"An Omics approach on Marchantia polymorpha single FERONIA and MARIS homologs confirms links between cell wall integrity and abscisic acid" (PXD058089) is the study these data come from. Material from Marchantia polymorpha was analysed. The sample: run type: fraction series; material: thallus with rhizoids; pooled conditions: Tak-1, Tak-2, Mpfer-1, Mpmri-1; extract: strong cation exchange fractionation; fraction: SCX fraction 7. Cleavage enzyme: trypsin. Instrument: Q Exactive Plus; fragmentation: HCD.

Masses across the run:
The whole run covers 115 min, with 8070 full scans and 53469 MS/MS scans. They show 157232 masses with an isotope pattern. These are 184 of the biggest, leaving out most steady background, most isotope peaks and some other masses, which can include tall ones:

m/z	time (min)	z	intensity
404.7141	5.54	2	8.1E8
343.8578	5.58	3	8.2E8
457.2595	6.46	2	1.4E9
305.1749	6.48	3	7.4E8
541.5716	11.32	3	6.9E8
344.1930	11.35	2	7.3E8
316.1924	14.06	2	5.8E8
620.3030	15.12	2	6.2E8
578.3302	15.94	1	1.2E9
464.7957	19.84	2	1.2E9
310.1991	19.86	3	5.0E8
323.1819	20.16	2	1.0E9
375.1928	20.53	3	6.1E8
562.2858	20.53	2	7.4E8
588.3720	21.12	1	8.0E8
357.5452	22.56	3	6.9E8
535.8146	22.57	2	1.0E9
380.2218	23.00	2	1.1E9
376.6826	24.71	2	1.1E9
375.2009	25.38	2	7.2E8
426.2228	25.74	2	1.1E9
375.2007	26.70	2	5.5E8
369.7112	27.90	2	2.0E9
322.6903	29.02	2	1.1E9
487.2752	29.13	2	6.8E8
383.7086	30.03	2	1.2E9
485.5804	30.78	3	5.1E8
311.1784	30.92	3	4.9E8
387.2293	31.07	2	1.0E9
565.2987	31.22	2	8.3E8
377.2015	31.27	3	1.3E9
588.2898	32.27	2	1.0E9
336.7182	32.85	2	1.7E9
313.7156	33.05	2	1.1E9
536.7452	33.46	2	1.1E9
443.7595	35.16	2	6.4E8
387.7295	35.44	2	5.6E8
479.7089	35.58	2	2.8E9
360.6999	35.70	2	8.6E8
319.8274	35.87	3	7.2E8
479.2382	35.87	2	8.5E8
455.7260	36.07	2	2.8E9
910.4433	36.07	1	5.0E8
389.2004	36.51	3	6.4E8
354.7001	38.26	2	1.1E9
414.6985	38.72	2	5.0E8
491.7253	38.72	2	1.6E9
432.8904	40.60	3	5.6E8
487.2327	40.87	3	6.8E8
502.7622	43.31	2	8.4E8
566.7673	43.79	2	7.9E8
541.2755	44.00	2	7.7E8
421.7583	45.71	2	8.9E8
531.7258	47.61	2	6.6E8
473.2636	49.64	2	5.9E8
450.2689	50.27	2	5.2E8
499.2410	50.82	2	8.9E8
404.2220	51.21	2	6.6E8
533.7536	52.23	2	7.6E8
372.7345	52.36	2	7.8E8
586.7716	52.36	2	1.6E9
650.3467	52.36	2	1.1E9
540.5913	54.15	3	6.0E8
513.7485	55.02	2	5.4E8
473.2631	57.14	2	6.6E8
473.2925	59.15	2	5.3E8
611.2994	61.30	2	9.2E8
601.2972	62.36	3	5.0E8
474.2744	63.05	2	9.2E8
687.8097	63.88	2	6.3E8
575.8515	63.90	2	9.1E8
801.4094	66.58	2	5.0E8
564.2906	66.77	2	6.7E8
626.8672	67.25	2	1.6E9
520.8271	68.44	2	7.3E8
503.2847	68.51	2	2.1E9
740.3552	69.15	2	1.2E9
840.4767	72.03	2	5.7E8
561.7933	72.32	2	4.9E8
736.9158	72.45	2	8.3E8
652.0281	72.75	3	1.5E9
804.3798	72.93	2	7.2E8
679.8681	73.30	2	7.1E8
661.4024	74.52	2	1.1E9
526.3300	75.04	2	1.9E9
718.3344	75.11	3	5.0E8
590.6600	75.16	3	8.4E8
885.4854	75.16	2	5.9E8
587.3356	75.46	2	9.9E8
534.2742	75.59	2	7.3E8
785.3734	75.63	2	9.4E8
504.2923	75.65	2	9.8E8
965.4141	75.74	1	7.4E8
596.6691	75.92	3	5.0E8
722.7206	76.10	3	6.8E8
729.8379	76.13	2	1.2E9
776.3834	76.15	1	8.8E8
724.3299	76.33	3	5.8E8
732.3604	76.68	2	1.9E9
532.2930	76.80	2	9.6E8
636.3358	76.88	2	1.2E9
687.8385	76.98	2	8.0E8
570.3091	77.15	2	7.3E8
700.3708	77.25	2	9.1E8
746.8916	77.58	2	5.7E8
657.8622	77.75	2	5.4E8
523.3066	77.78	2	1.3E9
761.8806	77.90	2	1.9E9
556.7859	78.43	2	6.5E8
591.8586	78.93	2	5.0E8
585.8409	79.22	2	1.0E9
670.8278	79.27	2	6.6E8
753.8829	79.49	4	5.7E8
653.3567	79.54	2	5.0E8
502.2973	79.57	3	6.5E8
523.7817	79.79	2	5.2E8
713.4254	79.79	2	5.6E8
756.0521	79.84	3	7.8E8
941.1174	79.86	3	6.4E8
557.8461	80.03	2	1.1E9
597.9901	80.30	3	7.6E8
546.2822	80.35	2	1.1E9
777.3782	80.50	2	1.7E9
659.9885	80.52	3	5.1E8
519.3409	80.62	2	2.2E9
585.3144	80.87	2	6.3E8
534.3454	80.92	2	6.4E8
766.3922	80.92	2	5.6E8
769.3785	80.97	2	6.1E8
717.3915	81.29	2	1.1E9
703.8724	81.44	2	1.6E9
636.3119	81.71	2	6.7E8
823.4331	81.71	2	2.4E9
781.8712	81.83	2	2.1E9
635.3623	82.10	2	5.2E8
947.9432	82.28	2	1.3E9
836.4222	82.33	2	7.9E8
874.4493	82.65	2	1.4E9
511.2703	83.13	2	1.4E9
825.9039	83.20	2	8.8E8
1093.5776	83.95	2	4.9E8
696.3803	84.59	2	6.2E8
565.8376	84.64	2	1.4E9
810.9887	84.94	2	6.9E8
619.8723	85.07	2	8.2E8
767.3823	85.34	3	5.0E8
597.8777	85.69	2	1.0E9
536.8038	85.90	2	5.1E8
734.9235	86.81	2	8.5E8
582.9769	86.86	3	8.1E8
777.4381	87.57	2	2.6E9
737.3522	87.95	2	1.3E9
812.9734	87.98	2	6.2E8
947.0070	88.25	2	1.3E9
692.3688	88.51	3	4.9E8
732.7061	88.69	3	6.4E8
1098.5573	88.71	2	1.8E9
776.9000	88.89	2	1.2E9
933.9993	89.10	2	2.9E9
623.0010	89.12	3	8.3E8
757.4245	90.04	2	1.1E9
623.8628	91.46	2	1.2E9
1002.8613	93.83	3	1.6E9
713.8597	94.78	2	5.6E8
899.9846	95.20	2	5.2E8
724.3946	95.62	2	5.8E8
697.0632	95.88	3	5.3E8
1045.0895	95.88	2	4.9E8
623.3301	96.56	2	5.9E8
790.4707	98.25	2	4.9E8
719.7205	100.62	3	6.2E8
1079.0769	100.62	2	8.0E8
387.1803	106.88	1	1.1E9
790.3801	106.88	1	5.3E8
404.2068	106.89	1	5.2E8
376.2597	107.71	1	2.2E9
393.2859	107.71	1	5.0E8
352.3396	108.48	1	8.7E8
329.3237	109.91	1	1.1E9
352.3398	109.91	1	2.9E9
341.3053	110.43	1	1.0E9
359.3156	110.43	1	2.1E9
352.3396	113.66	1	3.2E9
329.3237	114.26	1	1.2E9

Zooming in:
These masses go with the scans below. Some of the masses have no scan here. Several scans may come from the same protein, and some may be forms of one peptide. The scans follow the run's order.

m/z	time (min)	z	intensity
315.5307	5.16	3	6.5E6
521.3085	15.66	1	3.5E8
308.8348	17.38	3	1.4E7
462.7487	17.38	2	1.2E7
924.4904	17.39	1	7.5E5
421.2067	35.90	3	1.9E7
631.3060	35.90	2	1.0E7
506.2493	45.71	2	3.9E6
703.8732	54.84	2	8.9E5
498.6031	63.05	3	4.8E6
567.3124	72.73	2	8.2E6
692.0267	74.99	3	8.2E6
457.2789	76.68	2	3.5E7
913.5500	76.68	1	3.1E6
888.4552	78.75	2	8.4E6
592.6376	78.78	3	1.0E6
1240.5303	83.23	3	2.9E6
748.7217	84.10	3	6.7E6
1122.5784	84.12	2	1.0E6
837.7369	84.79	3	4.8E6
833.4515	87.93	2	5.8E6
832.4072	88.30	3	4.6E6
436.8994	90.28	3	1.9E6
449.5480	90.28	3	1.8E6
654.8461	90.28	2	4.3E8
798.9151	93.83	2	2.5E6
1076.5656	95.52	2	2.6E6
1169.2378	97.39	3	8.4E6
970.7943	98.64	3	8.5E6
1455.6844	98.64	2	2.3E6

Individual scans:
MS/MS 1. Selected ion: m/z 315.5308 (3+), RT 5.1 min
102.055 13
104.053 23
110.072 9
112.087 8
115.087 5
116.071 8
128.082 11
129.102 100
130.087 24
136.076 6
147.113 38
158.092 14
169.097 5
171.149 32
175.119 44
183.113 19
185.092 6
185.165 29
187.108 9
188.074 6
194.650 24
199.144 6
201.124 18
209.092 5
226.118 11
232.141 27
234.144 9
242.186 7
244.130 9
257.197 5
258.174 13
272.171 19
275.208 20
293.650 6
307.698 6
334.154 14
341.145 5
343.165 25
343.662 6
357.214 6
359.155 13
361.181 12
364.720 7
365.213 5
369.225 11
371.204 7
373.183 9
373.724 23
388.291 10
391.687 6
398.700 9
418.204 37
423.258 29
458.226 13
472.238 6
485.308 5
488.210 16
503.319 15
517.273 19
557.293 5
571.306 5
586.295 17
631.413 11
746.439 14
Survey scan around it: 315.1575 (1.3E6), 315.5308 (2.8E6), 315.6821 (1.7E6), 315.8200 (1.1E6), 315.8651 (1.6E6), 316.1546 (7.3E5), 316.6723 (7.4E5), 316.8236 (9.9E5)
Plausible peptides:
1. VVDKDIKK (99%)
From: HMG box domain-containing protein (AXG93_777s1140, A0A176VRX4)
Fragment ions: {"y1-18": 129.10, "y1-17": 130.09, "y1": 147.11, "a2": 171.15, "y3^2": 194.65, "b2": 199.14, "y2-18": 257.20, "y2": 275.21, "y5-17^2": 307.70, "int KDI": 357.21, "int DKD": 359.16, "y6-18^2": 364.72, "y6-17^2": 365.21, "y6^2": 373.72, "y3": 388.29, "y7^2": 423.26, "int VDKD": 458.23, "int DKDI": 472.24, "y4-18": 485.31, "y4": 503.32, "b5": 557.29, "y5": 631.41, "y6": 746.44}

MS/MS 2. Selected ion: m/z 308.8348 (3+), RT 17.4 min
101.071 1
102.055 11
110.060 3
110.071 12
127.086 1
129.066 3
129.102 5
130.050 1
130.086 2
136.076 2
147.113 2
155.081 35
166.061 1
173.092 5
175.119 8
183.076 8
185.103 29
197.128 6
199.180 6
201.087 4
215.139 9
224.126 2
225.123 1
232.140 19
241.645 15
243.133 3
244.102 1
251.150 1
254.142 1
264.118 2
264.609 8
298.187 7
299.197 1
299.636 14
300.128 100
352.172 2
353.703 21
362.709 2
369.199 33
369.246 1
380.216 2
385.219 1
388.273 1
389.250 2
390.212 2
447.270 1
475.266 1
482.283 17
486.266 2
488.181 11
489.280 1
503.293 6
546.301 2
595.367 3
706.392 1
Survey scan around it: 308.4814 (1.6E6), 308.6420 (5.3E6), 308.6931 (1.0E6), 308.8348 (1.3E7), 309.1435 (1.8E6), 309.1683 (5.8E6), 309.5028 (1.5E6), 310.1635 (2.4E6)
Plausible peptides:
1. EAEIIHGR (99%)
From: Chlorophyll a-b binding protein, chloroplastic (AXG93_3457s1140, A0A176VZD6)
Fragment ions: {"a1": 102.06, "H immonium": 110.07, "a2": 173.09, "y1": 175.12, "b2-18": 183.08, "y3^2": 185.10, "b2": 201.09, "int EI-28": 215.14, "int EI-18": 225.12, "y2": 232.14, "y4^2": 241.65, "int EI": 243.13, "int IH": 251.15, "y5^2": 298.19, "y3-17": 352.17, "y6-18^2": 353.70, "y6^2": 362.71, "y3": 369.20, "y4": 482.28, "y5": 595.37, "y6-18": 706.39}

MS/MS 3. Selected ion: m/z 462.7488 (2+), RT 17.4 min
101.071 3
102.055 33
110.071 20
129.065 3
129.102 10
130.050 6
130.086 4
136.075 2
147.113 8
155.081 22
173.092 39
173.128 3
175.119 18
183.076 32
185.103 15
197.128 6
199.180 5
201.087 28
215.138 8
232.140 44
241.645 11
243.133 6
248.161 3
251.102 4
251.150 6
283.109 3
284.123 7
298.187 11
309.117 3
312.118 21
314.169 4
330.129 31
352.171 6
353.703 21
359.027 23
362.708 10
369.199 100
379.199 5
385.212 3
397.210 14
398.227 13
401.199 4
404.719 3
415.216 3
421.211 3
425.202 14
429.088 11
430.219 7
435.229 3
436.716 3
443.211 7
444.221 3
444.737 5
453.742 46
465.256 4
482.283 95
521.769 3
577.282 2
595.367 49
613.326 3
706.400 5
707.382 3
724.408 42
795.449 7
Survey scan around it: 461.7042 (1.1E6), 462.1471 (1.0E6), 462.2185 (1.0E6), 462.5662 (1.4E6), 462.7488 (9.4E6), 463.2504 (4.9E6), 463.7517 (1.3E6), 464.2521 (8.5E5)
Same neutral mass as scan 2, at another charge and at about the same time. The peaks in common include that scan's y1, y2, y3, y4, y4^2, y5, y5^2 and y6^2.
Plausible peptides:
1. EAEIIHGR (99%)
From: Chlorophyll a-b binding protein, chloroplastic (AXG93_3457s1140, A0A176VZD6)
Fragment ions: {"a1": 102.06, "H immonium": 110.07, "a2": 173.09, "y1": 175.12, "b2-18": 183.08, "b2": 201.09, "int EI-28": 215.14, "y2": 232.14, "y4^2": 241.65, "int EI": 243.13, "int IH": 251.15, "y5^2": 298.19, "b3-18": 312.12, "int AEI": 314.17, "b3": 330.13, "y3-17": 352.17, "y6-18^2": 353.70, "y6^2": 362.71, "y3": 369.20, "y7^2": 398.23, "a4": 415.22, "b4-18": 425.20, "b4": 443.21, "precursor-18^2": 453.74, "y4-17": 465.26, "y4": 482.28, "y5": 595.37, "y6-18": 706.40, "y6-17": 707.38, "y6": 724.41, "y7": 795.45}

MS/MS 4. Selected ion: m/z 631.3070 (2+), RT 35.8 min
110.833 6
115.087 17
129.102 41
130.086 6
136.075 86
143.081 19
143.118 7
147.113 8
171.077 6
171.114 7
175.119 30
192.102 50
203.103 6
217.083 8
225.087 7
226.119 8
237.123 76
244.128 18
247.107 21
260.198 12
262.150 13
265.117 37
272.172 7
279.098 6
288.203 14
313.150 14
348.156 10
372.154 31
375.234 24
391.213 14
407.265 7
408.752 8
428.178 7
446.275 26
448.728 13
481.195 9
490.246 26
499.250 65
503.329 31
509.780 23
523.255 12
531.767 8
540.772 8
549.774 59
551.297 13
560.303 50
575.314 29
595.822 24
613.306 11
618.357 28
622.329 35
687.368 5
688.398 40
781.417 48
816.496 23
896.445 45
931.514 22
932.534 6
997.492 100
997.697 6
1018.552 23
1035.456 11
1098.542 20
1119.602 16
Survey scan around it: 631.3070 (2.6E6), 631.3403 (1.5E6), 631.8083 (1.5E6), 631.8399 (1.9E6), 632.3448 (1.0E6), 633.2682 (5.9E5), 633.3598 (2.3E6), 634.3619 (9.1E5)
Plausible peptides:
1. YTTDYDKLSR (99%)
From: Chlorophyll a-b binding protein, chloroplastic (AXG93_3457s1140, A0A176VZD6)
Fragment ions: {"Y immonium": 136.08, "y1": 175.12, "int TT": 203.10, "int TD": 217.08, "a2": 237.12, "b2-18": 247.11, "y2": 262.15, "b2": 265.12, "int DY": 279.10, "b3-18": 348.16, "y3": 375.23, "y6^2": 391.21, "y7^2": 448.73, "b4": 481.20, "y8-18^2": 490.25, "y8^2": 499.25, "y4": 503.33, "y9-18^2": 540.77, "y9^2": 549.77, "y5": 618.36, "y6": 781.42, "y7": 896.45, "y8": 997.49, "y9": 1098.54}
Looks chimeric with: AATSDKLEASLR [z=2] - b2 143.08, b3 244.13, y2 288.20, y4 446.28, y5 575.31, b7 687.37, y6 688.40, y7 816.50, y8 931.51, y9 1018.55, y10 1119.60

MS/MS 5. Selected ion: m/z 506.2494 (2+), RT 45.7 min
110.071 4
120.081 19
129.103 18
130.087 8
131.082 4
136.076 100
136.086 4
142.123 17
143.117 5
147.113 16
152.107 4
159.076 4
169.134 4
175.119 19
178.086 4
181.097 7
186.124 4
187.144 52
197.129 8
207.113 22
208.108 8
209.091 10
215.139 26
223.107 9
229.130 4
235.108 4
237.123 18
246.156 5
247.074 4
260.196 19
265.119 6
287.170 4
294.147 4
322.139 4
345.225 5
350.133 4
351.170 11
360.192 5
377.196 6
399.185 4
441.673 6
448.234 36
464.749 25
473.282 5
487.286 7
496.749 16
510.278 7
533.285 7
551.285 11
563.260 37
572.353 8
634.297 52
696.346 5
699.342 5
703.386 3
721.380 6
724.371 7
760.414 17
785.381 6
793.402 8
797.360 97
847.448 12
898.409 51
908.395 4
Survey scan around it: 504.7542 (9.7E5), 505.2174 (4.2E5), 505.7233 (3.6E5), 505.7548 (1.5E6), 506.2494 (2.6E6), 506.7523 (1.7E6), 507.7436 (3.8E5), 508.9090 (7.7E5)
Plausible peptides:
1. ITYADAMAR (99%)
From: Aminoacyl-transfer RNA synthetases class-II family profile domain-containing protein (AXG93_1913s1870, A0A176WL36)
Fragment ions: {"Y immonium": 136.08, "y1": 175.12, "a2": 187.14, "b2-18": 197.13, "int YA-28": 207.11, "b2": 215.14, "y2-17": 229.13, "int YA": 235.11, "int TY-28": 237.12, "y2": 246.16, "int TY": 265.12, "int YAD": 350.13, "b3-18": 360.19, "y3": 377.20, "y7^2": 399.19, "y4": 448.23, "y5": 563.26, "y6": 634.30, "y7": 797.36, "y8": 898.41}

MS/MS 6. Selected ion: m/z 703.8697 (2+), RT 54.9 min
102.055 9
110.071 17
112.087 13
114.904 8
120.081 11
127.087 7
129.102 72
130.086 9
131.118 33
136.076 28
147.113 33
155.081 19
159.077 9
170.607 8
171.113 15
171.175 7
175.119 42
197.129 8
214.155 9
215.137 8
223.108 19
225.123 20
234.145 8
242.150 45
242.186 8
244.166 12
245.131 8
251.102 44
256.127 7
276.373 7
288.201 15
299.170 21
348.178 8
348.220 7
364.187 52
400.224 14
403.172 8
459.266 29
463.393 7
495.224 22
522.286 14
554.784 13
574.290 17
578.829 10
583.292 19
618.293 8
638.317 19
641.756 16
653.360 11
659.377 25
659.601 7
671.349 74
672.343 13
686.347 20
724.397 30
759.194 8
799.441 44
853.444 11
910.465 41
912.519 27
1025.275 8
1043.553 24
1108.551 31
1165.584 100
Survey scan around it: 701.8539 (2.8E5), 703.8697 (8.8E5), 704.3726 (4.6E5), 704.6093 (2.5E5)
Plausible peptides:
1. LQGPTGEATYTIR (99%)
From: Fe2OG dioxygenase domain-containing protein (AXG93_1615s1130, A0A176VUH7)
Fragment ions: {"E immonium": 102.06, "R-17 immonium": 112.09, "Y immonium": 136.08, "y1": 175.12, "a2": 214.16, "b2-17": 225.12, "b2": 242.15, "int GPT": 256.13, "y2": 288.20, "b3": 299.17, "y10^2": 554.78, "y11-18^2": 574.29, "y11^2": 583.29, "y12-18^2": 638.32, "y5": 653.36, "y6": 724.40, "y7": 853.44, "y8": 910.47, "y10": 1108.55, "y11": 1165.58}

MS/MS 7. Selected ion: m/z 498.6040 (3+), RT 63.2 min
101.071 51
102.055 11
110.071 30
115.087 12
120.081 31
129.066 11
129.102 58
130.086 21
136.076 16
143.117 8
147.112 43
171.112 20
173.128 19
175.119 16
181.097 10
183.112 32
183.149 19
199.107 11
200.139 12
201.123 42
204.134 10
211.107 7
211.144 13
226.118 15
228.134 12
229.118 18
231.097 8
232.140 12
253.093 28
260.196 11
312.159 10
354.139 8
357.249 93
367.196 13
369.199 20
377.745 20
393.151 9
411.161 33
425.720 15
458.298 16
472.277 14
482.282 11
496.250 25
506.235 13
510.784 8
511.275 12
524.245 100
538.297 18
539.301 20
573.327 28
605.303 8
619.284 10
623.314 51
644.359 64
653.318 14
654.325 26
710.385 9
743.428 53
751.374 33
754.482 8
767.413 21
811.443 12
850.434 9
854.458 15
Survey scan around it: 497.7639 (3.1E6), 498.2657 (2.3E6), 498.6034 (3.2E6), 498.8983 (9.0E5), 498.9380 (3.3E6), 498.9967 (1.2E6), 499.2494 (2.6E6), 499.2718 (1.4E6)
Plausible peptides:
1. DHTGIVQVATDPIK (99%)
From: Aminoacyl-transfer RNA synthetases class-II family profile domain-containing protein (AXG93_1913s1870, A0A176WL36)
Fragment ions: {"Q immonium": 101.07, "H immonium": 110.07, "y1-18": 129.10, "y1-17": 130.09, "int GI-28": 143.12, "y1": 147.11, "int GI": 171.11, "int PI-28": 183.15, "int VQ-28": 200.14, "int PI": 211.14, "int VQ": 228.13, "b2": 253.09, "y2": 260.20, "b6^2": 312.16, "b3": 354.14, "y3": 357.25, "b4-18": 393.15, "b4": 411.16, "b8^2": 425.72, "y4": 472.28, "a5": 496.25, "b5-18": 506.24, "b5": 524.25, "y5": 573.33, "b6-18": 605.30, "b6": 623.31, "y6": 644.36, "y7": 743.43, "b7": 751.37, "b8": 850.43, "y8-17": 854.46}

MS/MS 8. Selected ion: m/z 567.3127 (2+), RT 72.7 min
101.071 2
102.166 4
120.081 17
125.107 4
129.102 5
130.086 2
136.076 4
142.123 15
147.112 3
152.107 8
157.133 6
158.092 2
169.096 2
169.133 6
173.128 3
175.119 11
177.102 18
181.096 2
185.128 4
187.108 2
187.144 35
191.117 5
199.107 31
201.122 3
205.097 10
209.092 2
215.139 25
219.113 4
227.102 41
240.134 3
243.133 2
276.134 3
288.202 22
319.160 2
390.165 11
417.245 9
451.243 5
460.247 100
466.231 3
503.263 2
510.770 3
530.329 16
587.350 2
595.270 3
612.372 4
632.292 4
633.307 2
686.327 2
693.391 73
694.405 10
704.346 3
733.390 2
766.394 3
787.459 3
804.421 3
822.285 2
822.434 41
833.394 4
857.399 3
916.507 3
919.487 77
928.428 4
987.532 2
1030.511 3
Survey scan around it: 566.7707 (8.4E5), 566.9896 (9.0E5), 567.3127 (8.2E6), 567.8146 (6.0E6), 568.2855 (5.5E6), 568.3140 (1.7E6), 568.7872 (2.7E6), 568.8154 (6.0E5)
Plausible peptides:
1. LTPEYLELR (99%)
From: Band 7 domain-containing protein (AXG93_1793s1200, A0A176WG14)
Fragment ions: {"Y immonium": 136.08, "y1-17": 158.09, "y1": 175.12, "int TP-18": 181.10, "a2": 187.14, "int TP": 199.11, "int PE-18": 209.09, "b2": 215.14, "int PE": 227.10, "int LE": 243.13, "y2": 288.20, "int PEY": 390.17, "y3": 417.25, "y7-18^2": 451.24, "y7^2": 460.25, "y8^2": 510.77, "y4": 530.33, "int PEYLE": 632.29, "y5": 693.39, "y6-18": 804.42, "y6": 822.43, "y7": 919.49}

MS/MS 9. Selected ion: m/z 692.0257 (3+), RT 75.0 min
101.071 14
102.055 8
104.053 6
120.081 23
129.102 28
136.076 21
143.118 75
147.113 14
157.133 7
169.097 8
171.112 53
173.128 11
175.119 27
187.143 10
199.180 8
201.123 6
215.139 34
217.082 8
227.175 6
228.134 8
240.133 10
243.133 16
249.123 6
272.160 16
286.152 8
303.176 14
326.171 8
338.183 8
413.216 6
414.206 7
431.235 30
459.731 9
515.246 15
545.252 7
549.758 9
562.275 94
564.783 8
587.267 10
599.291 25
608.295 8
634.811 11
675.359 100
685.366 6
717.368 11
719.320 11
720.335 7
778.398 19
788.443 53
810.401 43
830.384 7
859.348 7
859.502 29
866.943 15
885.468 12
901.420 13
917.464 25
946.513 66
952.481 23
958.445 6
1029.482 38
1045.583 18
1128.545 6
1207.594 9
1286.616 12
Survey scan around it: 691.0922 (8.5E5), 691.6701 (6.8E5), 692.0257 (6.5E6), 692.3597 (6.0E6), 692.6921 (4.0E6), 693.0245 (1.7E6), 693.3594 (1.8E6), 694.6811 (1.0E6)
Plausible peptides:
1. AVTDAEKDAQVSAILMQQR (99%)
From: Band 7 domain-containing protein (AXG93_1793s1200, A0A176WG14)
Fragment ions: {"Q immonium": 101.07, "E immonium": 102.06, "M immonium": 104.05, "a2": 143.12, "b2": 171.11, "int VT-28": 173.13, "y1": 175.12, "int IL-28": 199.18, "int VT": 201.12, "int TD": 217.08, "int IL": 227.18, "int QV": 228.13, "b3": 272.16, "y2-17": 286.15, "y2": 303.18, "y5^2": 338.18, "y3-17": 414.21, "y3": 431.24, "b10^2": 515.25, "y4-17": 545.25, "y4": 562.28, "b11^2": 564.78, "b6": 587.27, "b12-18^2": 599.29, "b12^2": 608.30, "b13-18^2": 634.81, "y5": 675.36, "y6": 788.44, "b8": 830.38, "b9": 901.42, "y8": 946.51, "y17^2": 952.48, "b10": 1029.48, "y9": 1045.58, "b11": 1128.55, "b13": 1286.62}

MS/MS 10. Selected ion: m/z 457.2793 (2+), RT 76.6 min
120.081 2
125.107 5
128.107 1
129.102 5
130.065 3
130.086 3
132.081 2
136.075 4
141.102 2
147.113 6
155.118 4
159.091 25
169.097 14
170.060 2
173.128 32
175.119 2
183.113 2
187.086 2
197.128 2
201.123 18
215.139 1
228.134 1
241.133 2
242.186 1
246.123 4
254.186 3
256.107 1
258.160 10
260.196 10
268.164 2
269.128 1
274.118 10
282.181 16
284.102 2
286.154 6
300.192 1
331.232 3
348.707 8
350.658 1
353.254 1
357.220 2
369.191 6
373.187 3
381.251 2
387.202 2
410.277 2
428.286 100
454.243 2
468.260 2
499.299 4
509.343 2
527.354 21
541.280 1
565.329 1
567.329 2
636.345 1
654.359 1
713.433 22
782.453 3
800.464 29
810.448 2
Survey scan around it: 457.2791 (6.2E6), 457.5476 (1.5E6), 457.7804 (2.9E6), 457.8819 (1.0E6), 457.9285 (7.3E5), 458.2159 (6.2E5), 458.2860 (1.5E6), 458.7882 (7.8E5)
Plausible peptides:
1. LSWVPAIK (99%)
From: Chlorophyll a-b binding protein, chloroplastic (AXG93_3457s1140, A0A176VZD6)
Fragment ions: {"y1-18": 129.10, "y1-17": 130.09, "int PA-28": 141.10, "y1": 147.11, "W immonium": 159.09, "int PA": 169.10, "a2": 173.13, "b2-18": 183.11, "int VP": 197.13, "b2": 201.12, "y2-18": 242.19, "int SW-28": 246.12, "int SW-18": 256.11, "int WV-28": 258.16, "y2": 260.20, "int VPA": 268.16, "int SW": 274.12, "int PAI": 282.18, "int WV": 286.15, "y3": 331.23, "y6-17^2": 348.71, "y6^2": 357.22, "b3-18": 369.19, "int SWV": 373.19, "int VPAI": 381.25, "b3": 387.20, "y4-18": 410.28, "y4": 428.29, "int WVPA": 454.24, "b4-18": 468.26, "y5": 527.35, "b6-18": 636.35, "b6": 654.36, "y6": 713.43, "y7-18": 782.45, "y7": 800.46}

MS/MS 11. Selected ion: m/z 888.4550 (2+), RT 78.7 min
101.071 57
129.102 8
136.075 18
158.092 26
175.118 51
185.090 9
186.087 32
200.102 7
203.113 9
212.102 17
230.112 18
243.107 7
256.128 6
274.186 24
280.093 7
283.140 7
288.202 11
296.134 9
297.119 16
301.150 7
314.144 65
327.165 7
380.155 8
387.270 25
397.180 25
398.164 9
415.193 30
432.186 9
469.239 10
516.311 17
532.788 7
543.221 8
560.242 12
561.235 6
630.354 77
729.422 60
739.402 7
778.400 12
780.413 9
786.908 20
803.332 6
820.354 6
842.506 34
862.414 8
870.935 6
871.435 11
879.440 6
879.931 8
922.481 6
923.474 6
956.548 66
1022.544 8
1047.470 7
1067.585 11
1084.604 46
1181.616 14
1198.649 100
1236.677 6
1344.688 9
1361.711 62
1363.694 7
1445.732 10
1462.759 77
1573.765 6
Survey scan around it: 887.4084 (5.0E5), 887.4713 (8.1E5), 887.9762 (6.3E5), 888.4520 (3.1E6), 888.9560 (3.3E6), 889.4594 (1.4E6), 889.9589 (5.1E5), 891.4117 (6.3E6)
Plausible peptides:
1. NAQTYNQNLVNELVR (99%)
From: glucan endo-1,3-beta-D-glucosidase (Mp_6g13240, A0AAF6BRL2)
Fragment ions: {"Q immonium": 101.07, "Y immonium": 136.08, "a2": 158.09, "y1": 175.12, "b2": 186.09, "int AQ": 200.10, "int QT-18": 212.10, "int QT": 230.11, "int NQ": 243.11, "y2": 274.19, "int AQT-18": 283.14, "b3-18": 296.13, "b3-17": 297.12, "int AQT": 301.15, "b3": 314.14, "y3": 387.27, "b4-18": 397.18, "b4-17": 398.16, "b4": 415.19, "y4": 516.31, "b5-18": 560.24, "y5": 630.35, "y6": 729.42, "y13-18^2": 786.91, "b7-17": 803.33, "b7": 820.35, "y7": 842.51, "precursor-18^2": 879.44, "precursor-17^2": 879.93, "y8": 956.55, "y9-17": 1067.59, "y9": 1084.60, "y10-17": 1181.62, "y10": 1198.65, "y11-17": 1344.69, "y11": 1361.71, "y12-17": 1445.73, "y12": 1462.76}

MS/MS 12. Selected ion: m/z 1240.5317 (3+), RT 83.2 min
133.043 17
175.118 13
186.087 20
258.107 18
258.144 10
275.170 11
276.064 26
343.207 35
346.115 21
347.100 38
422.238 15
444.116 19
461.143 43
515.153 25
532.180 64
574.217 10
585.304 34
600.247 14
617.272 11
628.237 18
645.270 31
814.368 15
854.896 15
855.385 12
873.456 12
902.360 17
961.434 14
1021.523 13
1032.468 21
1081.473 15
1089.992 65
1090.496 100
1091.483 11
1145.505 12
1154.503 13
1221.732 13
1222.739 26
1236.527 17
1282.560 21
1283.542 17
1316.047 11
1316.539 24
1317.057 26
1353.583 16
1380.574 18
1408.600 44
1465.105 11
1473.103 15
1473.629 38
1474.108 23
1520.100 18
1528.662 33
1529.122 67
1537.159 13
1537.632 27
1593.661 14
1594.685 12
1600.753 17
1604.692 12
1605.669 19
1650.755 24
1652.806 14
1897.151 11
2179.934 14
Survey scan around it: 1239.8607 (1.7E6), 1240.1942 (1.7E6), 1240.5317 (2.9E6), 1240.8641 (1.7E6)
Plausible peptides:
1. ANC(+57.02)DAIQEGGAC(+57.02)YEPNTYVNHASYAFNDYFQK isolated at M+2 (98%)
From: glucan endo-1,3-beta-D-glucosidase (Mp_6g13240, A0AAF6BRL2)
Fragment ions: {"C(cam) immonium": 133.04, "b2": 186.09, "int QE": 258.11, "y2-17": 258.14, "y2": 275.17, "int C(+57.02)D": 276.06, "b3": 346.12, "int C(+57.02)DA": 347.10, "y3": 422.24, "b4-17": 444.12, "b4": 461.14, "b5-17": 515.15, "b5": 532.18, "y4": 585.30, "a6": 617.27, "b6-17": 628.24, "b6": 645.27, "y6": 814.37, "b8": 902.36, "y7": 961.43, "y8": 1032.47, "y18-17^2": 1081.47, "y18^2": 1089.99, "y18^2 isotope": 1090.50, "y19-18^2": 1145.51, "y19^2": 1154.50, "y10": 1282.56, "y21^2": 1316.05, "y21^2 isotope": 1316.54, "y11": 1353.58, "y24^2": 1408.60, "y25^2": 1473.10, "y12-17": 1473.63, "y26^2": 1537.16, "y13": 1604.69}

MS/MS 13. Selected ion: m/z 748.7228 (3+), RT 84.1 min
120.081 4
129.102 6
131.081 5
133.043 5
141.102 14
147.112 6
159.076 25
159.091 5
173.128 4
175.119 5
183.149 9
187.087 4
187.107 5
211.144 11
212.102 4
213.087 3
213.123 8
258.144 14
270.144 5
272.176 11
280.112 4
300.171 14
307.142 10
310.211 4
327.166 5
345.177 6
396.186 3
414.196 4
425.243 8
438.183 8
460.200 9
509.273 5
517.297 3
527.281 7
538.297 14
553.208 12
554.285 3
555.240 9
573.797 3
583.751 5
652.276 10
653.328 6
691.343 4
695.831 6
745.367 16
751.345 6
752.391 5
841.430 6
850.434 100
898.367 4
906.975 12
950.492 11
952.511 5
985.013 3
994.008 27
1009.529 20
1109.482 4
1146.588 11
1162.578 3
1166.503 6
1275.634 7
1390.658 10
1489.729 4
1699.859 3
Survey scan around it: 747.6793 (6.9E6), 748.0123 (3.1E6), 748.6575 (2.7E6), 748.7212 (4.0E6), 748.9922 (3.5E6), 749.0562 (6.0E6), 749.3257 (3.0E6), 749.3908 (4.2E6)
Plausible peptides:
1. TGVSSLPIVDEHGSLVDIYSR (99%)
From: CBS domain-containing protein (Mp_7g16670, A0AAF6C0F8)
Fragment ions: {"a2": 131.08, "b2": 159.08, "y1": 175.12, "int LP-28": 183.15, "int VS": 187.11, "int LP": 211.14, "b3": 258.14, "int PIV": 310.21, "y5^2": 327.17, "b4": 345.18, "b5-18": 414.20, "b6-18": 527.28, "y4": 538.30, "y10^2": 573.80, "y5": 653.33, "int PIVDEH": 691.34, "y12^2": 695.83, "y13^2": 745.37, "y6": 752.39, "y15-18^2": 841.43, "y15^2": 850.43, "y16^2": 906.98, "y17^2": 950.49, "y8": 952.51, "y18-18^2": 985.01, "y18^2": 994.01, "y9": 1009.53, "y10": 1146.59, "y11": 1275.63, "y12": 1390.66, "y13": 1489.73, "y15": 1699.86}

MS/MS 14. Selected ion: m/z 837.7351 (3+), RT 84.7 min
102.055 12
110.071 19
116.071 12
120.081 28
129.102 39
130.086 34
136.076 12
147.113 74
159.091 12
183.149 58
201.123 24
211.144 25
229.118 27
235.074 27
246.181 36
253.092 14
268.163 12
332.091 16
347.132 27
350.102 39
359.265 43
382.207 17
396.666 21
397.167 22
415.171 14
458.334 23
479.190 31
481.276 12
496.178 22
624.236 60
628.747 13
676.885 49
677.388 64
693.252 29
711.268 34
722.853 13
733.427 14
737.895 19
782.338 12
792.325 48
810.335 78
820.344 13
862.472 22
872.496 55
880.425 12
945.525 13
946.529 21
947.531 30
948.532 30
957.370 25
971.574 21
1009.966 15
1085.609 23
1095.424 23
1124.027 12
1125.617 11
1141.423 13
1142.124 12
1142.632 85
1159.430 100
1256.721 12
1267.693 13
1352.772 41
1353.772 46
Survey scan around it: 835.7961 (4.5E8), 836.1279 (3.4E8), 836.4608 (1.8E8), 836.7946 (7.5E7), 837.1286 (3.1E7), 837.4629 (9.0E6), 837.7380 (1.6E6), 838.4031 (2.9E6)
Plausible peptides:
1. HDDQQSVM(+15.99)SDPLGNVNNWVLVK (99%)
From: CBS domain-containing protein (Mp_7g16670, A0AAF6C0F8)
Fragment ions: {"H immonium": 110.07, "y1-18": 129.10, "y1-17": 130.09, "y1": 147.11, "W immonium": 159.09, "int PL-28": 183.15, "int PL": 211.14, "int M(+15.99)S": 235.07, "y2": 246.18, "b2": 253.09, "int PLG": 268.16, "int M(+15.99)SD-18": 332.09, "b6-18^2": 347.13, "int M(+15.99)SD": 350.10, "y3": 359.27, "int PLGN": 382.21, "b7-18^2": 396.67, "int NNW": 415.17, "y4": 458.33, "b8^2": 479.19, "int PLGNV": 481.28, "b4": 496.18, "b5": 624.24, "b11^2": 628.75, "y12^2": 676.89, "y12^2 isotope": 677.39, "b6-18": 693.25, "b6": 711.27, "a7": 782.34, "b7-18": 792.33, "b7": 810.34, "y7": 872.50, "b8": 957.37, "y8": 971.57, "y9": 1085.61, "b10-18": 1141.42, "y10": 1142.63, "b10": 1159.43, "y12": 1352.77, "y12 isotope": 1353.77}

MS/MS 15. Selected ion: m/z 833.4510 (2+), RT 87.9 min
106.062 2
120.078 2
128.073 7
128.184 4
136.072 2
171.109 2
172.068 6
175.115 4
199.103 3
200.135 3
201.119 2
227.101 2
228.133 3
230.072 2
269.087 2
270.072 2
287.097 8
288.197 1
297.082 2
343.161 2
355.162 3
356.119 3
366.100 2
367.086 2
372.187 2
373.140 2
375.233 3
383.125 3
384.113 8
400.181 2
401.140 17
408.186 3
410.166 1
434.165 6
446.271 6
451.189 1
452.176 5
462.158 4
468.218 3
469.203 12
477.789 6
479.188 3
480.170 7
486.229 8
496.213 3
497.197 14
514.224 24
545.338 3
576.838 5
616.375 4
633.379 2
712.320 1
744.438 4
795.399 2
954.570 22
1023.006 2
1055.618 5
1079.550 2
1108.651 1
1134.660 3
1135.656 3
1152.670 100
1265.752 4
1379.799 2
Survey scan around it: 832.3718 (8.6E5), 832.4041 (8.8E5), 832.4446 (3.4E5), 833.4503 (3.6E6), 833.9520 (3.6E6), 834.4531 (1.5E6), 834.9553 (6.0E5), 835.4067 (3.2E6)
Plausible peptides:
1. NGDNLPTPLQAVASLR (99%)
From: glucan endo-1,3-beta-D-glucosidase (Mp_6g13240, A0AAF6BRL2)
Fragment ions: {"int NL": 228.13, "b3-18": 269.09, "b3-17": 270.07, "b3": 287.10, "int DNL": 343.16, "y3": 375.23, "b4-17": 384.11, "int GDNL": 400.18, "b4": 401.14, "y4": 446.27, "y9^2": 477.79, "a5": 486.23, "b5-18": 496.21, "b5-17": 497.20, "b5": 514.22, "y5": 545.34, "y11^2": 576.84, "y6": 616.38, "y12^2": 633.38, "b7": 712.32, "y7": 744.44, "y9": 954.57, "y10": 1055.62, "y11-18": 1134.66, "y11-18 isotope": 1135.66, "y11": 1152.67, "y12": 1265.75, "y13": 1379.80}

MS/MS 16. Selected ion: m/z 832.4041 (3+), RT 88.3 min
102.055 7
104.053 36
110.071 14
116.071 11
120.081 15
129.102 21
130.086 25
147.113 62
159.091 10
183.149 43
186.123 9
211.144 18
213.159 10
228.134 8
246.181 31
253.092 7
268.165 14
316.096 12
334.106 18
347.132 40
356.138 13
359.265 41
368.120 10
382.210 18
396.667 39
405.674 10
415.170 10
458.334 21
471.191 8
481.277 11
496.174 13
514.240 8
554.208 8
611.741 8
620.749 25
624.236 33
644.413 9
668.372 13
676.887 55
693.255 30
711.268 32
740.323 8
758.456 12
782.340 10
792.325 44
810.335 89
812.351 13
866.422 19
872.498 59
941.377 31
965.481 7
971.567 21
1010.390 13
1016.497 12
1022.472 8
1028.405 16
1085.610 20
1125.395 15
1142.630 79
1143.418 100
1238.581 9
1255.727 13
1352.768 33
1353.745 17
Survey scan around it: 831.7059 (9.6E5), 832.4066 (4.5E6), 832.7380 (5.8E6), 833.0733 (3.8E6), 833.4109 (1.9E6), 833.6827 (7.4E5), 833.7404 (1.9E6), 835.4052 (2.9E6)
Relative to scan 14, the neutral mass is about 15.99 Da lighter. Shared peaks include scan 14's y3, y4, y7, y8, y9, y10, y12 and y12^2. Moved by the same mass, divided by the ion's charge: that scan's b8 to 941.38, b8^2 to 471.19, b11^2 to 620.75.
Plausible peptides:
1. HDDQQSVMSDPLGNVNNWVLVK (99%)
From: CBS domain-containing protein (Mp_7g16670, A0AAF6C0F8)
Fragment ions: {"M immonium": 104.05, "H immonium": 110.07, "y1-18": 129.10, "y1-17": 130.09, "y1": 147.11, "W immonium": 159.09, "int PL-28": 183.15, "int PL": 211.14, "int VL": 213.16, "y2": 246.18, "b2": 253.09, "int PLG": 268.17, "int MSD-18": 316.10, "int MSD": 334.11, "b6-18^2": 347.13, "b6^2": 356.14, "y3": 359.27, "b3": 368.12, "int PLGN": 382.21, "b7-18^2": 396.67, "b7^2": 405.67, "int NNW": 415.17, "y4": 458.33, "b8^2": 471.19, "int PLGNV": 481.28, "b4": 496.17, "int VNNW": 514.24, "b11-18^2": 611.74, "b11^2": 620.75, "b5": 624.24, "y5": 644.41, "y12-17^2": 668.37, "y12^2": 676.89, "b6-18": 693.26, "b6": 711.27, "y6": 758.46, "a7": 782.34, "b7-18": 792.33, "b7": 810.34, "b15^2": 812.35, "y7": 872.50, "b8": 941.38, "y8": 971.57, "b9-18": 1010.39, "b9": 1028.41, "y9": 1085.61, "y10": 1142.63, "y12": 1352.77}

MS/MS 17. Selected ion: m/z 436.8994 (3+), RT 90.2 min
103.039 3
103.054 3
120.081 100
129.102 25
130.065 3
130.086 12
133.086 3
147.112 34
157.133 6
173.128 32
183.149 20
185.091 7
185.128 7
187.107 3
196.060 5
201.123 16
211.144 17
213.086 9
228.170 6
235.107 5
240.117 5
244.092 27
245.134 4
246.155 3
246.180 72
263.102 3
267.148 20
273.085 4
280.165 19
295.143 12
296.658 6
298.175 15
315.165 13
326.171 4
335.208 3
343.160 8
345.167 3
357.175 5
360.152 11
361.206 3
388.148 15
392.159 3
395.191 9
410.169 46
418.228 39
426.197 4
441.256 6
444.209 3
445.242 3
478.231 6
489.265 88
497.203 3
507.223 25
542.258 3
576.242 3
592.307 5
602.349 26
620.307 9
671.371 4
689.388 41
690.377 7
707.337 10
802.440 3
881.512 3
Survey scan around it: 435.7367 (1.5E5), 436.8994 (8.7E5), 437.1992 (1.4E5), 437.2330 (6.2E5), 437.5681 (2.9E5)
Plausible peptides:
1. FFDPLSLAGDVK (99%)
From: Chlorophyll a-b binding protein, chloroplastic (AXG93_3457s1140, A0A176VZD6)
Fragment ions: {"F immonium": 120.08, "y1-18": 129.10, "y1-17": 130.09, "y1": 147.11, "int LA-28": 157.13, "int LS-28": 173.13, "int PL-28": 183.15, "int DP-28": 185.09, "int LA": 185.13, "int LS": 201.12, "int PL": 211.14, "int DP": 213.09, "y2-18": 228.17, "int FD-28": 235.11, "int AGD": 244.09, "y5^2": 245.13, "y2": 246.18, "int FD": 263.10, "a2": 267.15, "int PLS-18": 280.17, "b2": 295.14, "int PLS": 298.18, "int DPL": 326.17, "int AGDV": 343.16, "int LAGD": 357.18, "int FDP": 360.15, "y3": 361.21, "b3-18": 392.16, "b3": 410.17, "y4": 418.23, "y9-18^2": 441.26, "y5": 489.27, "b4": 507.22, "a5": 592.31, "y6": 602.35, "b5": 620.31, "y7-18": 671.37, "b6": 707.34, "y9-18": 881.51}

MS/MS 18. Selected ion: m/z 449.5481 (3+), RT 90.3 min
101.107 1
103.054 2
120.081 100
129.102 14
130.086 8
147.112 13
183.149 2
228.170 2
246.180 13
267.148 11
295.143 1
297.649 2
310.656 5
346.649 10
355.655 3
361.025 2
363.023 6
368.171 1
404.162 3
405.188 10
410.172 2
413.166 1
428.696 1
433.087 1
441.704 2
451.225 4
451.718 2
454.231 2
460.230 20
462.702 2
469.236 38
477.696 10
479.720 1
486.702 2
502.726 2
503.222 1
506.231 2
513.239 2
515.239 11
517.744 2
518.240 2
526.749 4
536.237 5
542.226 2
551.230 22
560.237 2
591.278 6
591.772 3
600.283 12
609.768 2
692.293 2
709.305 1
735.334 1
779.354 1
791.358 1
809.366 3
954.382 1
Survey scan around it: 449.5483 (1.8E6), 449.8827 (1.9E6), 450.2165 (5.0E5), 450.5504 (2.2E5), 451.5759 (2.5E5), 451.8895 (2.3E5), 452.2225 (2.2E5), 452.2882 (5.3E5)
Plausible peptides:
1. FFDPLSLAGDVK with a calcium ion in place of two protons (+37.947 Da) (unlocalised) (40%)
From: Chlorophyll a-b binding protein, chloroplastic (AXG93_3457s1140, A0A176VZD6), if the peptide is right
Fragment ions: {"K immonium": 101.11, "F immonium": 120.08, "y1-18": 129.10, "y1-17": 130.09, "y1": 147.11, "y2-18": 228.17, "y2": 246.18, "a2": 267.15, "b2": 295.14, "y7-17^2": 355.66, "b3": 410.17, "y9-18^2": 460.23, "y9^2": 469.24, "y10-18^2": 517.74, "y10-17^2": 518.24, "y10^2": 526.75, "y11-18^2": 591.28, "y11-17^2": 591.77, "y11^2": 600.28}

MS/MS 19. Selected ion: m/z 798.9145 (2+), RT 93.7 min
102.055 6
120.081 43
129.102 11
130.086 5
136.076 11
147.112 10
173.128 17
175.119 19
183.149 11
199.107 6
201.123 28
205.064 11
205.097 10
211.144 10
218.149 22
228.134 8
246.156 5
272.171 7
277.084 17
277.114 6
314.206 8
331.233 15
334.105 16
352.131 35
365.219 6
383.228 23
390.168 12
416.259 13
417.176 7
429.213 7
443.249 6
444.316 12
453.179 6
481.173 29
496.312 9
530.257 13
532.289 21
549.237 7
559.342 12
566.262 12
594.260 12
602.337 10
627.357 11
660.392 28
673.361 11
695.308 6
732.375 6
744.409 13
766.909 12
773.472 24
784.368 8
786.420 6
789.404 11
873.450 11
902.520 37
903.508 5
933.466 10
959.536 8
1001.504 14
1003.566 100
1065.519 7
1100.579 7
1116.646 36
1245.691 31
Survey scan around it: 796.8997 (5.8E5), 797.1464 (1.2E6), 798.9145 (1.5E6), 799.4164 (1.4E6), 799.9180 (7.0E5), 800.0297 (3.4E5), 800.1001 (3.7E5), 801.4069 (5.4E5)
Plausible peptides:
1. FGM(+15.99)ELTEITDLLAK (99%)
From: Aminoacyl-transfer RNA synthetases class-II family profile domain-containing protein (AXG93_1913s1870, A0A176WL36)
Fragment ions: {"E immonium": 102.06, "F immonium": 120.08, "y1-18": 129.10, "y1-17": 130.09, "y1": 147.11, "y2-17": 201.12, "int GM(+15.99)": 205.06, "b2": 205.10, "y2": 218.15, "int M(+15.99)E": 277.08, "y3-17": 314.21, "y3": 331.23, "int GM(+15.99)E": 334.11, "b3": 352.13, "int M(+15.99)EL": 390.17, "b4-64": 417.18, "y8-17^2": 443.25, "y4": 444.32, "a4": 453.18, "b4": 481.17, "b5-64": 530.26, "y5": 559.34, "a5": 566.26, "b5": 594.26, "y6": 660.39, "b6": 695.31, "precursor-64^2": 766.91, "y7": 773.47, "y8": 902.52, "y9": 1003.57, "y10": 1116.65, "y11": 1245.69}

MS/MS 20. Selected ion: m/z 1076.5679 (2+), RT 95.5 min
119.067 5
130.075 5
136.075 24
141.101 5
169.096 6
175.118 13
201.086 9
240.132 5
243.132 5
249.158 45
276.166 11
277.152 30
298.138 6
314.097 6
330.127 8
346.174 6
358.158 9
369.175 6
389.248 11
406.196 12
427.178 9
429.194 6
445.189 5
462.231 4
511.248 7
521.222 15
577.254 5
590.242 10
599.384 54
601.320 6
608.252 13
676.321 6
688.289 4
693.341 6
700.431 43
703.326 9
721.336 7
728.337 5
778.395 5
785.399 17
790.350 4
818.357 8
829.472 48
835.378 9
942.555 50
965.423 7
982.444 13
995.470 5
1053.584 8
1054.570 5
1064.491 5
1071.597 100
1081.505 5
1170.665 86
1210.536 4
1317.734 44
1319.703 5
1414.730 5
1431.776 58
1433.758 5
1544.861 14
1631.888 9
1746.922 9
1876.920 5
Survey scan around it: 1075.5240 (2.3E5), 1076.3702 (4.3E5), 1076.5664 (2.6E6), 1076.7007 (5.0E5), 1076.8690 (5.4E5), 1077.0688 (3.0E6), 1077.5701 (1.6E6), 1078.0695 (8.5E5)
Plausible peptides:
1. YLEDSLNFVEIETPILTR (99%)
From: Aminoacyl-transfer RNA synthetases class-II family profile domain-containing protein (AXG93_1913s1870, A0A176WL36)
Fragment ions: {"Y immonium": 136.08, "y1": 175.12, "int LE": 243.13, "a2": 249.16, "y2": 276.17, "b2": 277.15, "int LED": 358.16, "y3": 389.25, "b3": 406.20, "int LEDS": 445.19, "int SLNF": 462.23, "b4": 521.22, "b5-18": 590.24, "y5": 599.38, "b5": 608.25, "a6": 693.34, "y6": 700.43, "b6-18": 703.33, "b6": 721.34, "b7-17": 818.36, "y7": 829.47, "b7": 835.38, "y8": 942.56, "b8-17": 965.42, "b8": 982.44, "y9-18": 1053.58, "y9-17": 1054.57, "b9-17": 1064.49, "y9": 1071.60, "b9": 1081.51, "y10": 1170.67, "y11": 1317.73, "y12": 1431.78, "y13": 1544.86, "y14": 1631.89, "y15": 1746.92}

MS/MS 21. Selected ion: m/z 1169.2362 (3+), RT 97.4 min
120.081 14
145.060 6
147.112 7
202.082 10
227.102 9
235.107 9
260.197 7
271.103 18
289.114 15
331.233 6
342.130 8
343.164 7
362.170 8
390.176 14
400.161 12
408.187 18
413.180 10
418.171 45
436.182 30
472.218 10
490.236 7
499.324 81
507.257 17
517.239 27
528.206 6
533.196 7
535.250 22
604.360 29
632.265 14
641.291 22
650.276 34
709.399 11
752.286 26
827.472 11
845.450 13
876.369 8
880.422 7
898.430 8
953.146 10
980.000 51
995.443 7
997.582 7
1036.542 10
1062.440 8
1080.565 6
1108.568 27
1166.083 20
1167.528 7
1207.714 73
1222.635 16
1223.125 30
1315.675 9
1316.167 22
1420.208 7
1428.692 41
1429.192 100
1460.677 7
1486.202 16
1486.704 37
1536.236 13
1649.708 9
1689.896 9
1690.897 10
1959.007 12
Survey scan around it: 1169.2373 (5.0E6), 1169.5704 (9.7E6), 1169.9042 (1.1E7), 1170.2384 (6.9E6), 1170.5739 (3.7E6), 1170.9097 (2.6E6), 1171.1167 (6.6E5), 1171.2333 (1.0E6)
Plausible peptides:
1. SGGSFVDPEWLDGSLPGDYGFDPLGLGRDPAALK (99%)
From: Chlorophyll a-b binding protein, chloroplastic (AXG93_3457s1140, A0A176VZD6)
Fragment ions: {"F immonium": 120.08, "b2": 145.06, "y1": 147.11, "b3": 202.08, "int PE": 227.10, "int SF": 235.11, "y2": 260.20, "b4-18": 271.10, "b4": 289.11, "y3": 331.23, "int DPE": 342.13, "int FVD": 362.17, "a5": 408.19, "int PEW": 413.18, "b5-18": 418.17, "b5": 436.18, "int WLDG": 472.22, "y5": 499.32, "a6": 507.26, "b6-18": 517.24, "int DPEW": 528.21, "b6": 535.25, "y12^2": 604.36, "b7-18": 632.27, "int PEWLD": 641.29, "b7": 650.28, "y8": 827.47, "y16^2": 845.45, "b9": 876.37, "y19^2": 980.00, "y10": 997.58, "y20^2": 1036.54, "y22^2": 1108.57, "y23^2": 1166.08, "y12": 1207.71, "y24^2": 1222.64, "y25^2": 1315.68, "y25^2 isotope": 1316.17, "y27-17^2": 1420.21, "y16": 1689.90, "y16 isotope": 1690.90, "y19": 1959.01}

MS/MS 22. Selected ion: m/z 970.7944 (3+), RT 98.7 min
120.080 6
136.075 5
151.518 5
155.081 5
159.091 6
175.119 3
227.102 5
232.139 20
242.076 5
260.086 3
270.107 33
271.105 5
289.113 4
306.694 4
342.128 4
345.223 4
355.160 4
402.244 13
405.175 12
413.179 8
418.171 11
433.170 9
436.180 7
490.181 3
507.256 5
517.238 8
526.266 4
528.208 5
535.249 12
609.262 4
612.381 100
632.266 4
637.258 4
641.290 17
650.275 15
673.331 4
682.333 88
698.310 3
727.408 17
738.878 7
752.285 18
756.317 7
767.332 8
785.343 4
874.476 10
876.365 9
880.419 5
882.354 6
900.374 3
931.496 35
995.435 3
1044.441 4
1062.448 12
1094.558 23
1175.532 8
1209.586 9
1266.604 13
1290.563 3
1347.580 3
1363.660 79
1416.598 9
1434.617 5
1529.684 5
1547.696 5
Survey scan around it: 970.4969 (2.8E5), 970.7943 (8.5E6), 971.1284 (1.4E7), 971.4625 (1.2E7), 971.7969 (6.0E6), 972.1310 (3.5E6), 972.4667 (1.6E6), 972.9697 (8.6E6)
Against scan 21, the neutral mass is about 595.33 Da lighter. Recurring here: scan 21's b4, b5, b6, b7 and b9. Moved by the same mass, divided by the ion's charge: scan 21's y8 to 232.14 (y2 here), y12 to 612.38 (y6 here), y12^2 to 306.69 (y6^2 here), y16 to 1094.56 (y10 here), y19 to 1363.66 (y13 here).
Plausible peptides:
1. SGGSFVDPEWLDGSLPGDYGFDPLGLGR (99%)
From: Chlorophyll a-b binding protein, chloroplastic (AXG93_3457s1140, A0A176VZD6)
Fragment ions: {"F immonium": 120.08, "Y immonium": 136.08, "int PG": 155.08, "W immonium": 159.09, "y1": 175.12, "int PE": 227.10, "y2": 232.14, "int DGS-18": 242.08, "int DGS": 260.09, "int PGD": 270.11, "b4-18": 271.11, "b4": 289.11, "y6^2": 306.69, "int DPE": 342.13, "y3": 345.22, "y4": 402.24, "int PEW": 413.18, "b5-18": 418.17, "int PGDY": 433.17, "b5": 436.18, "a6": 507.26, "b6-18": 517.24, "int PEWL": 526.27, "int DPEW": 528.21, "b6": 535.25, "y6": 612.38, "b7-18": 632.27, "int PGDYGF": 637.26, "int PEWLD": 641.29, "b7": 650.28, "y13-18^2": 673.33, "y13^2": 682.33, "int PEWLDG": 698.31, "y7": 727.41, "y14^2": 738.88, "y8": 874.48, "b9": 876.37, "y9": 931.50, "b10-18": 1044.44, "b10": 1062.45, "y10": 1094.56, "b11": 1175.53, "y11": 1209.59, "y12": 1266.60, "b12": 1290.56, "b13": 1347.58, "y13": 1363.66, "b14-18": 1416.60, "b14": 1434.62, "b15-18": 1529.68, "b15": 1547.70}

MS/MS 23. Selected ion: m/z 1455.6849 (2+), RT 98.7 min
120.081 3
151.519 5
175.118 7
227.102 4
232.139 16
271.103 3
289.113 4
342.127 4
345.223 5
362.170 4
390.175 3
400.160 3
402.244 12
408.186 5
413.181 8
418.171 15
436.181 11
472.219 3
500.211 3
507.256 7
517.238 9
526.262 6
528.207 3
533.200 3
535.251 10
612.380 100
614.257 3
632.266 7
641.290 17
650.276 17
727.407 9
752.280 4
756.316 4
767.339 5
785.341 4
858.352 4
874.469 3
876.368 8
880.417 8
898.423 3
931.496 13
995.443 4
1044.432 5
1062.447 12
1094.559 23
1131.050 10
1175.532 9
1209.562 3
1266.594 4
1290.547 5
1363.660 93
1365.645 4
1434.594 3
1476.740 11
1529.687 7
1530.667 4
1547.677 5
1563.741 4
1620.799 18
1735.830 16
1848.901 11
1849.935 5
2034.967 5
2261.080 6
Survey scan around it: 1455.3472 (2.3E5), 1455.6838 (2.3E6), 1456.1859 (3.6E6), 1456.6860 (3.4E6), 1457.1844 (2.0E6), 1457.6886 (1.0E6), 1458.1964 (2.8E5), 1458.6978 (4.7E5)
Same neutral mass as scan 22, in a different charge state and at about the same time. Recurring here: scan 22's y3, y4, y6, y7, y8, y9, y10 and y13.
Plausible peptides:
1. SGGSFVDPEWLDGSLPGDYGFDPLGLGR (99%)
From: Chlorophyll a-b binding protein, chloroplastic (AXG93_3457s1140, A0A176VZD6)
Fragment ions: {"F immonium": 120.08, "y1": 175.12, "int PE": 227.10, "y2": 232.14, "b4-18": 271.10, "b4": 289.11, "int DPE": 342.13, "y3": 345.22, "int FVD": 362.17, "y4": 402.24, "a5": 408.19, "int PEW": 413.18, "b5-18": 418.17, "b5": 436.18, "int WLDG": 472.22, "a6": 507.26, "b6-18": 517.24, "int PEWL": 526.26, "int DPEW": 528.21, "b6": 535.25, "y6": 612.38, "b7-18": 632.27, "int PEWLD": 641.29, "b7": 650.28, "y7": 727.41, "b9-18": 858.35, "y8": 874.47, "b9": 876.37, "y9": 931.50, "b10-18": 1044.43, "b10": 1062.45, "y10": 1094.56, "y21^2": 1131.05, "b11": 1175.53, "b12": 1290.55, "y13": 1363.66, "y14": 1476.74, "b15-18": 1529.69, "y16": 1620.80, "y17": 1735.83, "y18": 1848.90, "y19": 2034.97, "y21": 2261.08}

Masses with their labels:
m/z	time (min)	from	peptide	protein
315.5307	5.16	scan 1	VVDKDIKK	HMG box domain-containing protein (A0A176VRX4)
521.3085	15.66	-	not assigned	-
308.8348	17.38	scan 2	EAEIIHGR	Chlorophyll a-b binding protein, chloroplastic (A0A176VZD6)
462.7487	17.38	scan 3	EAEIIHGR	Chlorophyll a-b binding protein, chloroplastic (A0A176VZD6)
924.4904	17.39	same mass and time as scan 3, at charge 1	EAEIIHGR	Chlorophyll a-b binding protein, chloroplastic (A0A176VZD6)
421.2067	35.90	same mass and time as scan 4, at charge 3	YTTDYDKLSR	Chlorophyll a-b binding protein, chloroplastic (A0A176VZD6)
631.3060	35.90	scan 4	YTTDYDKLSR	Chlorophyll a-b binding protein, chloroplastic (A0A176VZD6)
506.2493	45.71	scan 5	ITYADAMAR	Aminoacyl-transfer RNA synthetases class-II family profile domain-containing protein (A0A176WL36)
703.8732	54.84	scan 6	LQGPTGEATYTIR	Fe2OG dioxygenase domain-containing protein (A0A176VUH7)
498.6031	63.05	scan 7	DHTGIVQVATDPIK	Aminoacyl-transfer RNA synthetases class-II family profile domain-containing protein (A0A176WL36)
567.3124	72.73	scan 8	LTPEYLELR	Band 7 domain-containing protein (A0A176WG14)
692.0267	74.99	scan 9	AVTDAEKDAQVSAILMQQR	Band 7 domain-containing protein (A0A176WG14)
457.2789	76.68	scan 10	LSWVPAIK	Chlorophyll a-b binding protein, chloroplastic (A0A176VZD6)
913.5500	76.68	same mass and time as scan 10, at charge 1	LSWVPAIK	Chlorophyll a-b binding protein, chloroplastic (A0A176VZD6)
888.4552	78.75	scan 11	NAQTYNQNLVNELVR	glucan endo-1,3-beta-D-glucosidase (A0AAF6BRL2)
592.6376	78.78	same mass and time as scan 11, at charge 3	NAQTYNQNLVNELVR	glucan endo-1,3-beta-D-glucosidase (A0AAF6BRL2)
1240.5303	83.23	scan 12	ANC(+57.02)DAIQEGGAC(+57.02)YEPNTYVNHASYAFNDYFQK isolated at M+2	glucan endo-1,3-beta-D-glucosidase (A0AAF6BRL2)
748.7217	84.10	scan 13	TGVSSLPIVDEHGSLVDIYSR	CBS domain-containing protein (A0AAF6C0F8)
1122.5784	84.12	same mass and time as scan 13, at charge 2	TGVSSLPIVDEHGSLVDIYSR	CBS domain-containing protein (A0AAF6C0F8)
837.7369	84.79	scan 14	HDDQQSVM(+15.99)SDPLGNVNNWVLVK	CBS domain-containing protein (A0AAF6C0F8)
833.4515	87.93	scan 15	NGDNLPTPLQAVASLR	glucan endo-1,3-beta-D-glucosidase (A0AAF6BRL2)
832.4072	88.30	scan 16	HDDQQSVMSDPLGNVNNWVLVK	CBS domain-containing protein (A0AAF6C0F8)
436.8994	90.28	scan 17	FFDPLSLAGDVK	Chlorophyll a-b binding protein, chloroplastic (A0A176VZD6)
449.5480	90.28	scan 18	FFDPLSLAGDVK and a calcium ion in place of two protons (+37.947 Da), position not fixed by the fragments (only a guess)	Chlorophyll a-b binding protein, chloroplastic (A0A176VZD6), if the peptide is right
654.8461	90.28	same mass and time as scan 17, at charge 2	FFDPLSLAGDVK	Chlorophyll a-b binding protein, chloroplastic (A0A176VZD6)
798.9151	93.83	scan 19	FGM(+15.99)ELTEITDLLAK	Aminoacyl-transfer RNA synthetases class-II family profile domain-containing protein (A0A176WL36)
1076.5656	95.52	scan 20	YLEDSLNFVEIETPILTR	Aminoacyl-transfer RNA synthetases class-II family profile domain-containing protein (A0A176WL36)
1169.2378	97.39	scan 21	SGGSFVDPEWLDGSLPGDYGFDPLGLGRDPAALK	Chlorophyll a-b binding protein, chloroplastic (A0A176VZD6)
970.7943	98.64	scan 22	SGGSFVDPEWLDGSLPGDYGFDPLGLGR	Chlorophyll a-b binding protein, chloroplastic (A0A176VZD6)
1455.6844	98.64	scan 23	SGGSFVDPEWLDGSLPGDYGFDPLGLGR	Chlorophyll a-b binding protein, chloroplastic (A0A176VZD6)

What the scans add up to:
- Scans 2, 3, 4, 10, 17, 21, 22 and 23: 6 peptides of Chlorophyll a-b binding protein, chloroplastic (AXG93_3457s1140, A0A176VZD6). These scans cover residues 66-107, 111-118, 210-221 and 225-234 of its 269 residues. Scan 18 may belong here too.
- Scans 5, 7, 19 and 20: 4 peptides of Aminoacyl-transfer RNA synthetases class-II family profile domain-containing protein (AXG93_1913s1870, A0A176WL36). These scans cover residues 128-141, 247-264, 368-376 and 386-399 of its 685 residues.
- Scans 8 and 9: 2 peptides of Band 7 domain-containing protein (AXG93_1793s1200, A0A176WG14). These scans cover residues 273-291 and 335-343 of its 384 residues.
- Scans 11, 12 and 15: 3 peptides of glucan endo-1,3-beta-D-glucosidase (Mp_6g13240, A0AAF6BRL2). These scans cover residues 38-53, 288-302 and 392-423 of its 484 residues.
- Scans 13, 14 and 16: 2 peptides of CBS domain-containing protein (Mp_7g16670, A0AAF6C0F8). These scans cover residues 80-101 and 396-416 of its 512 residues.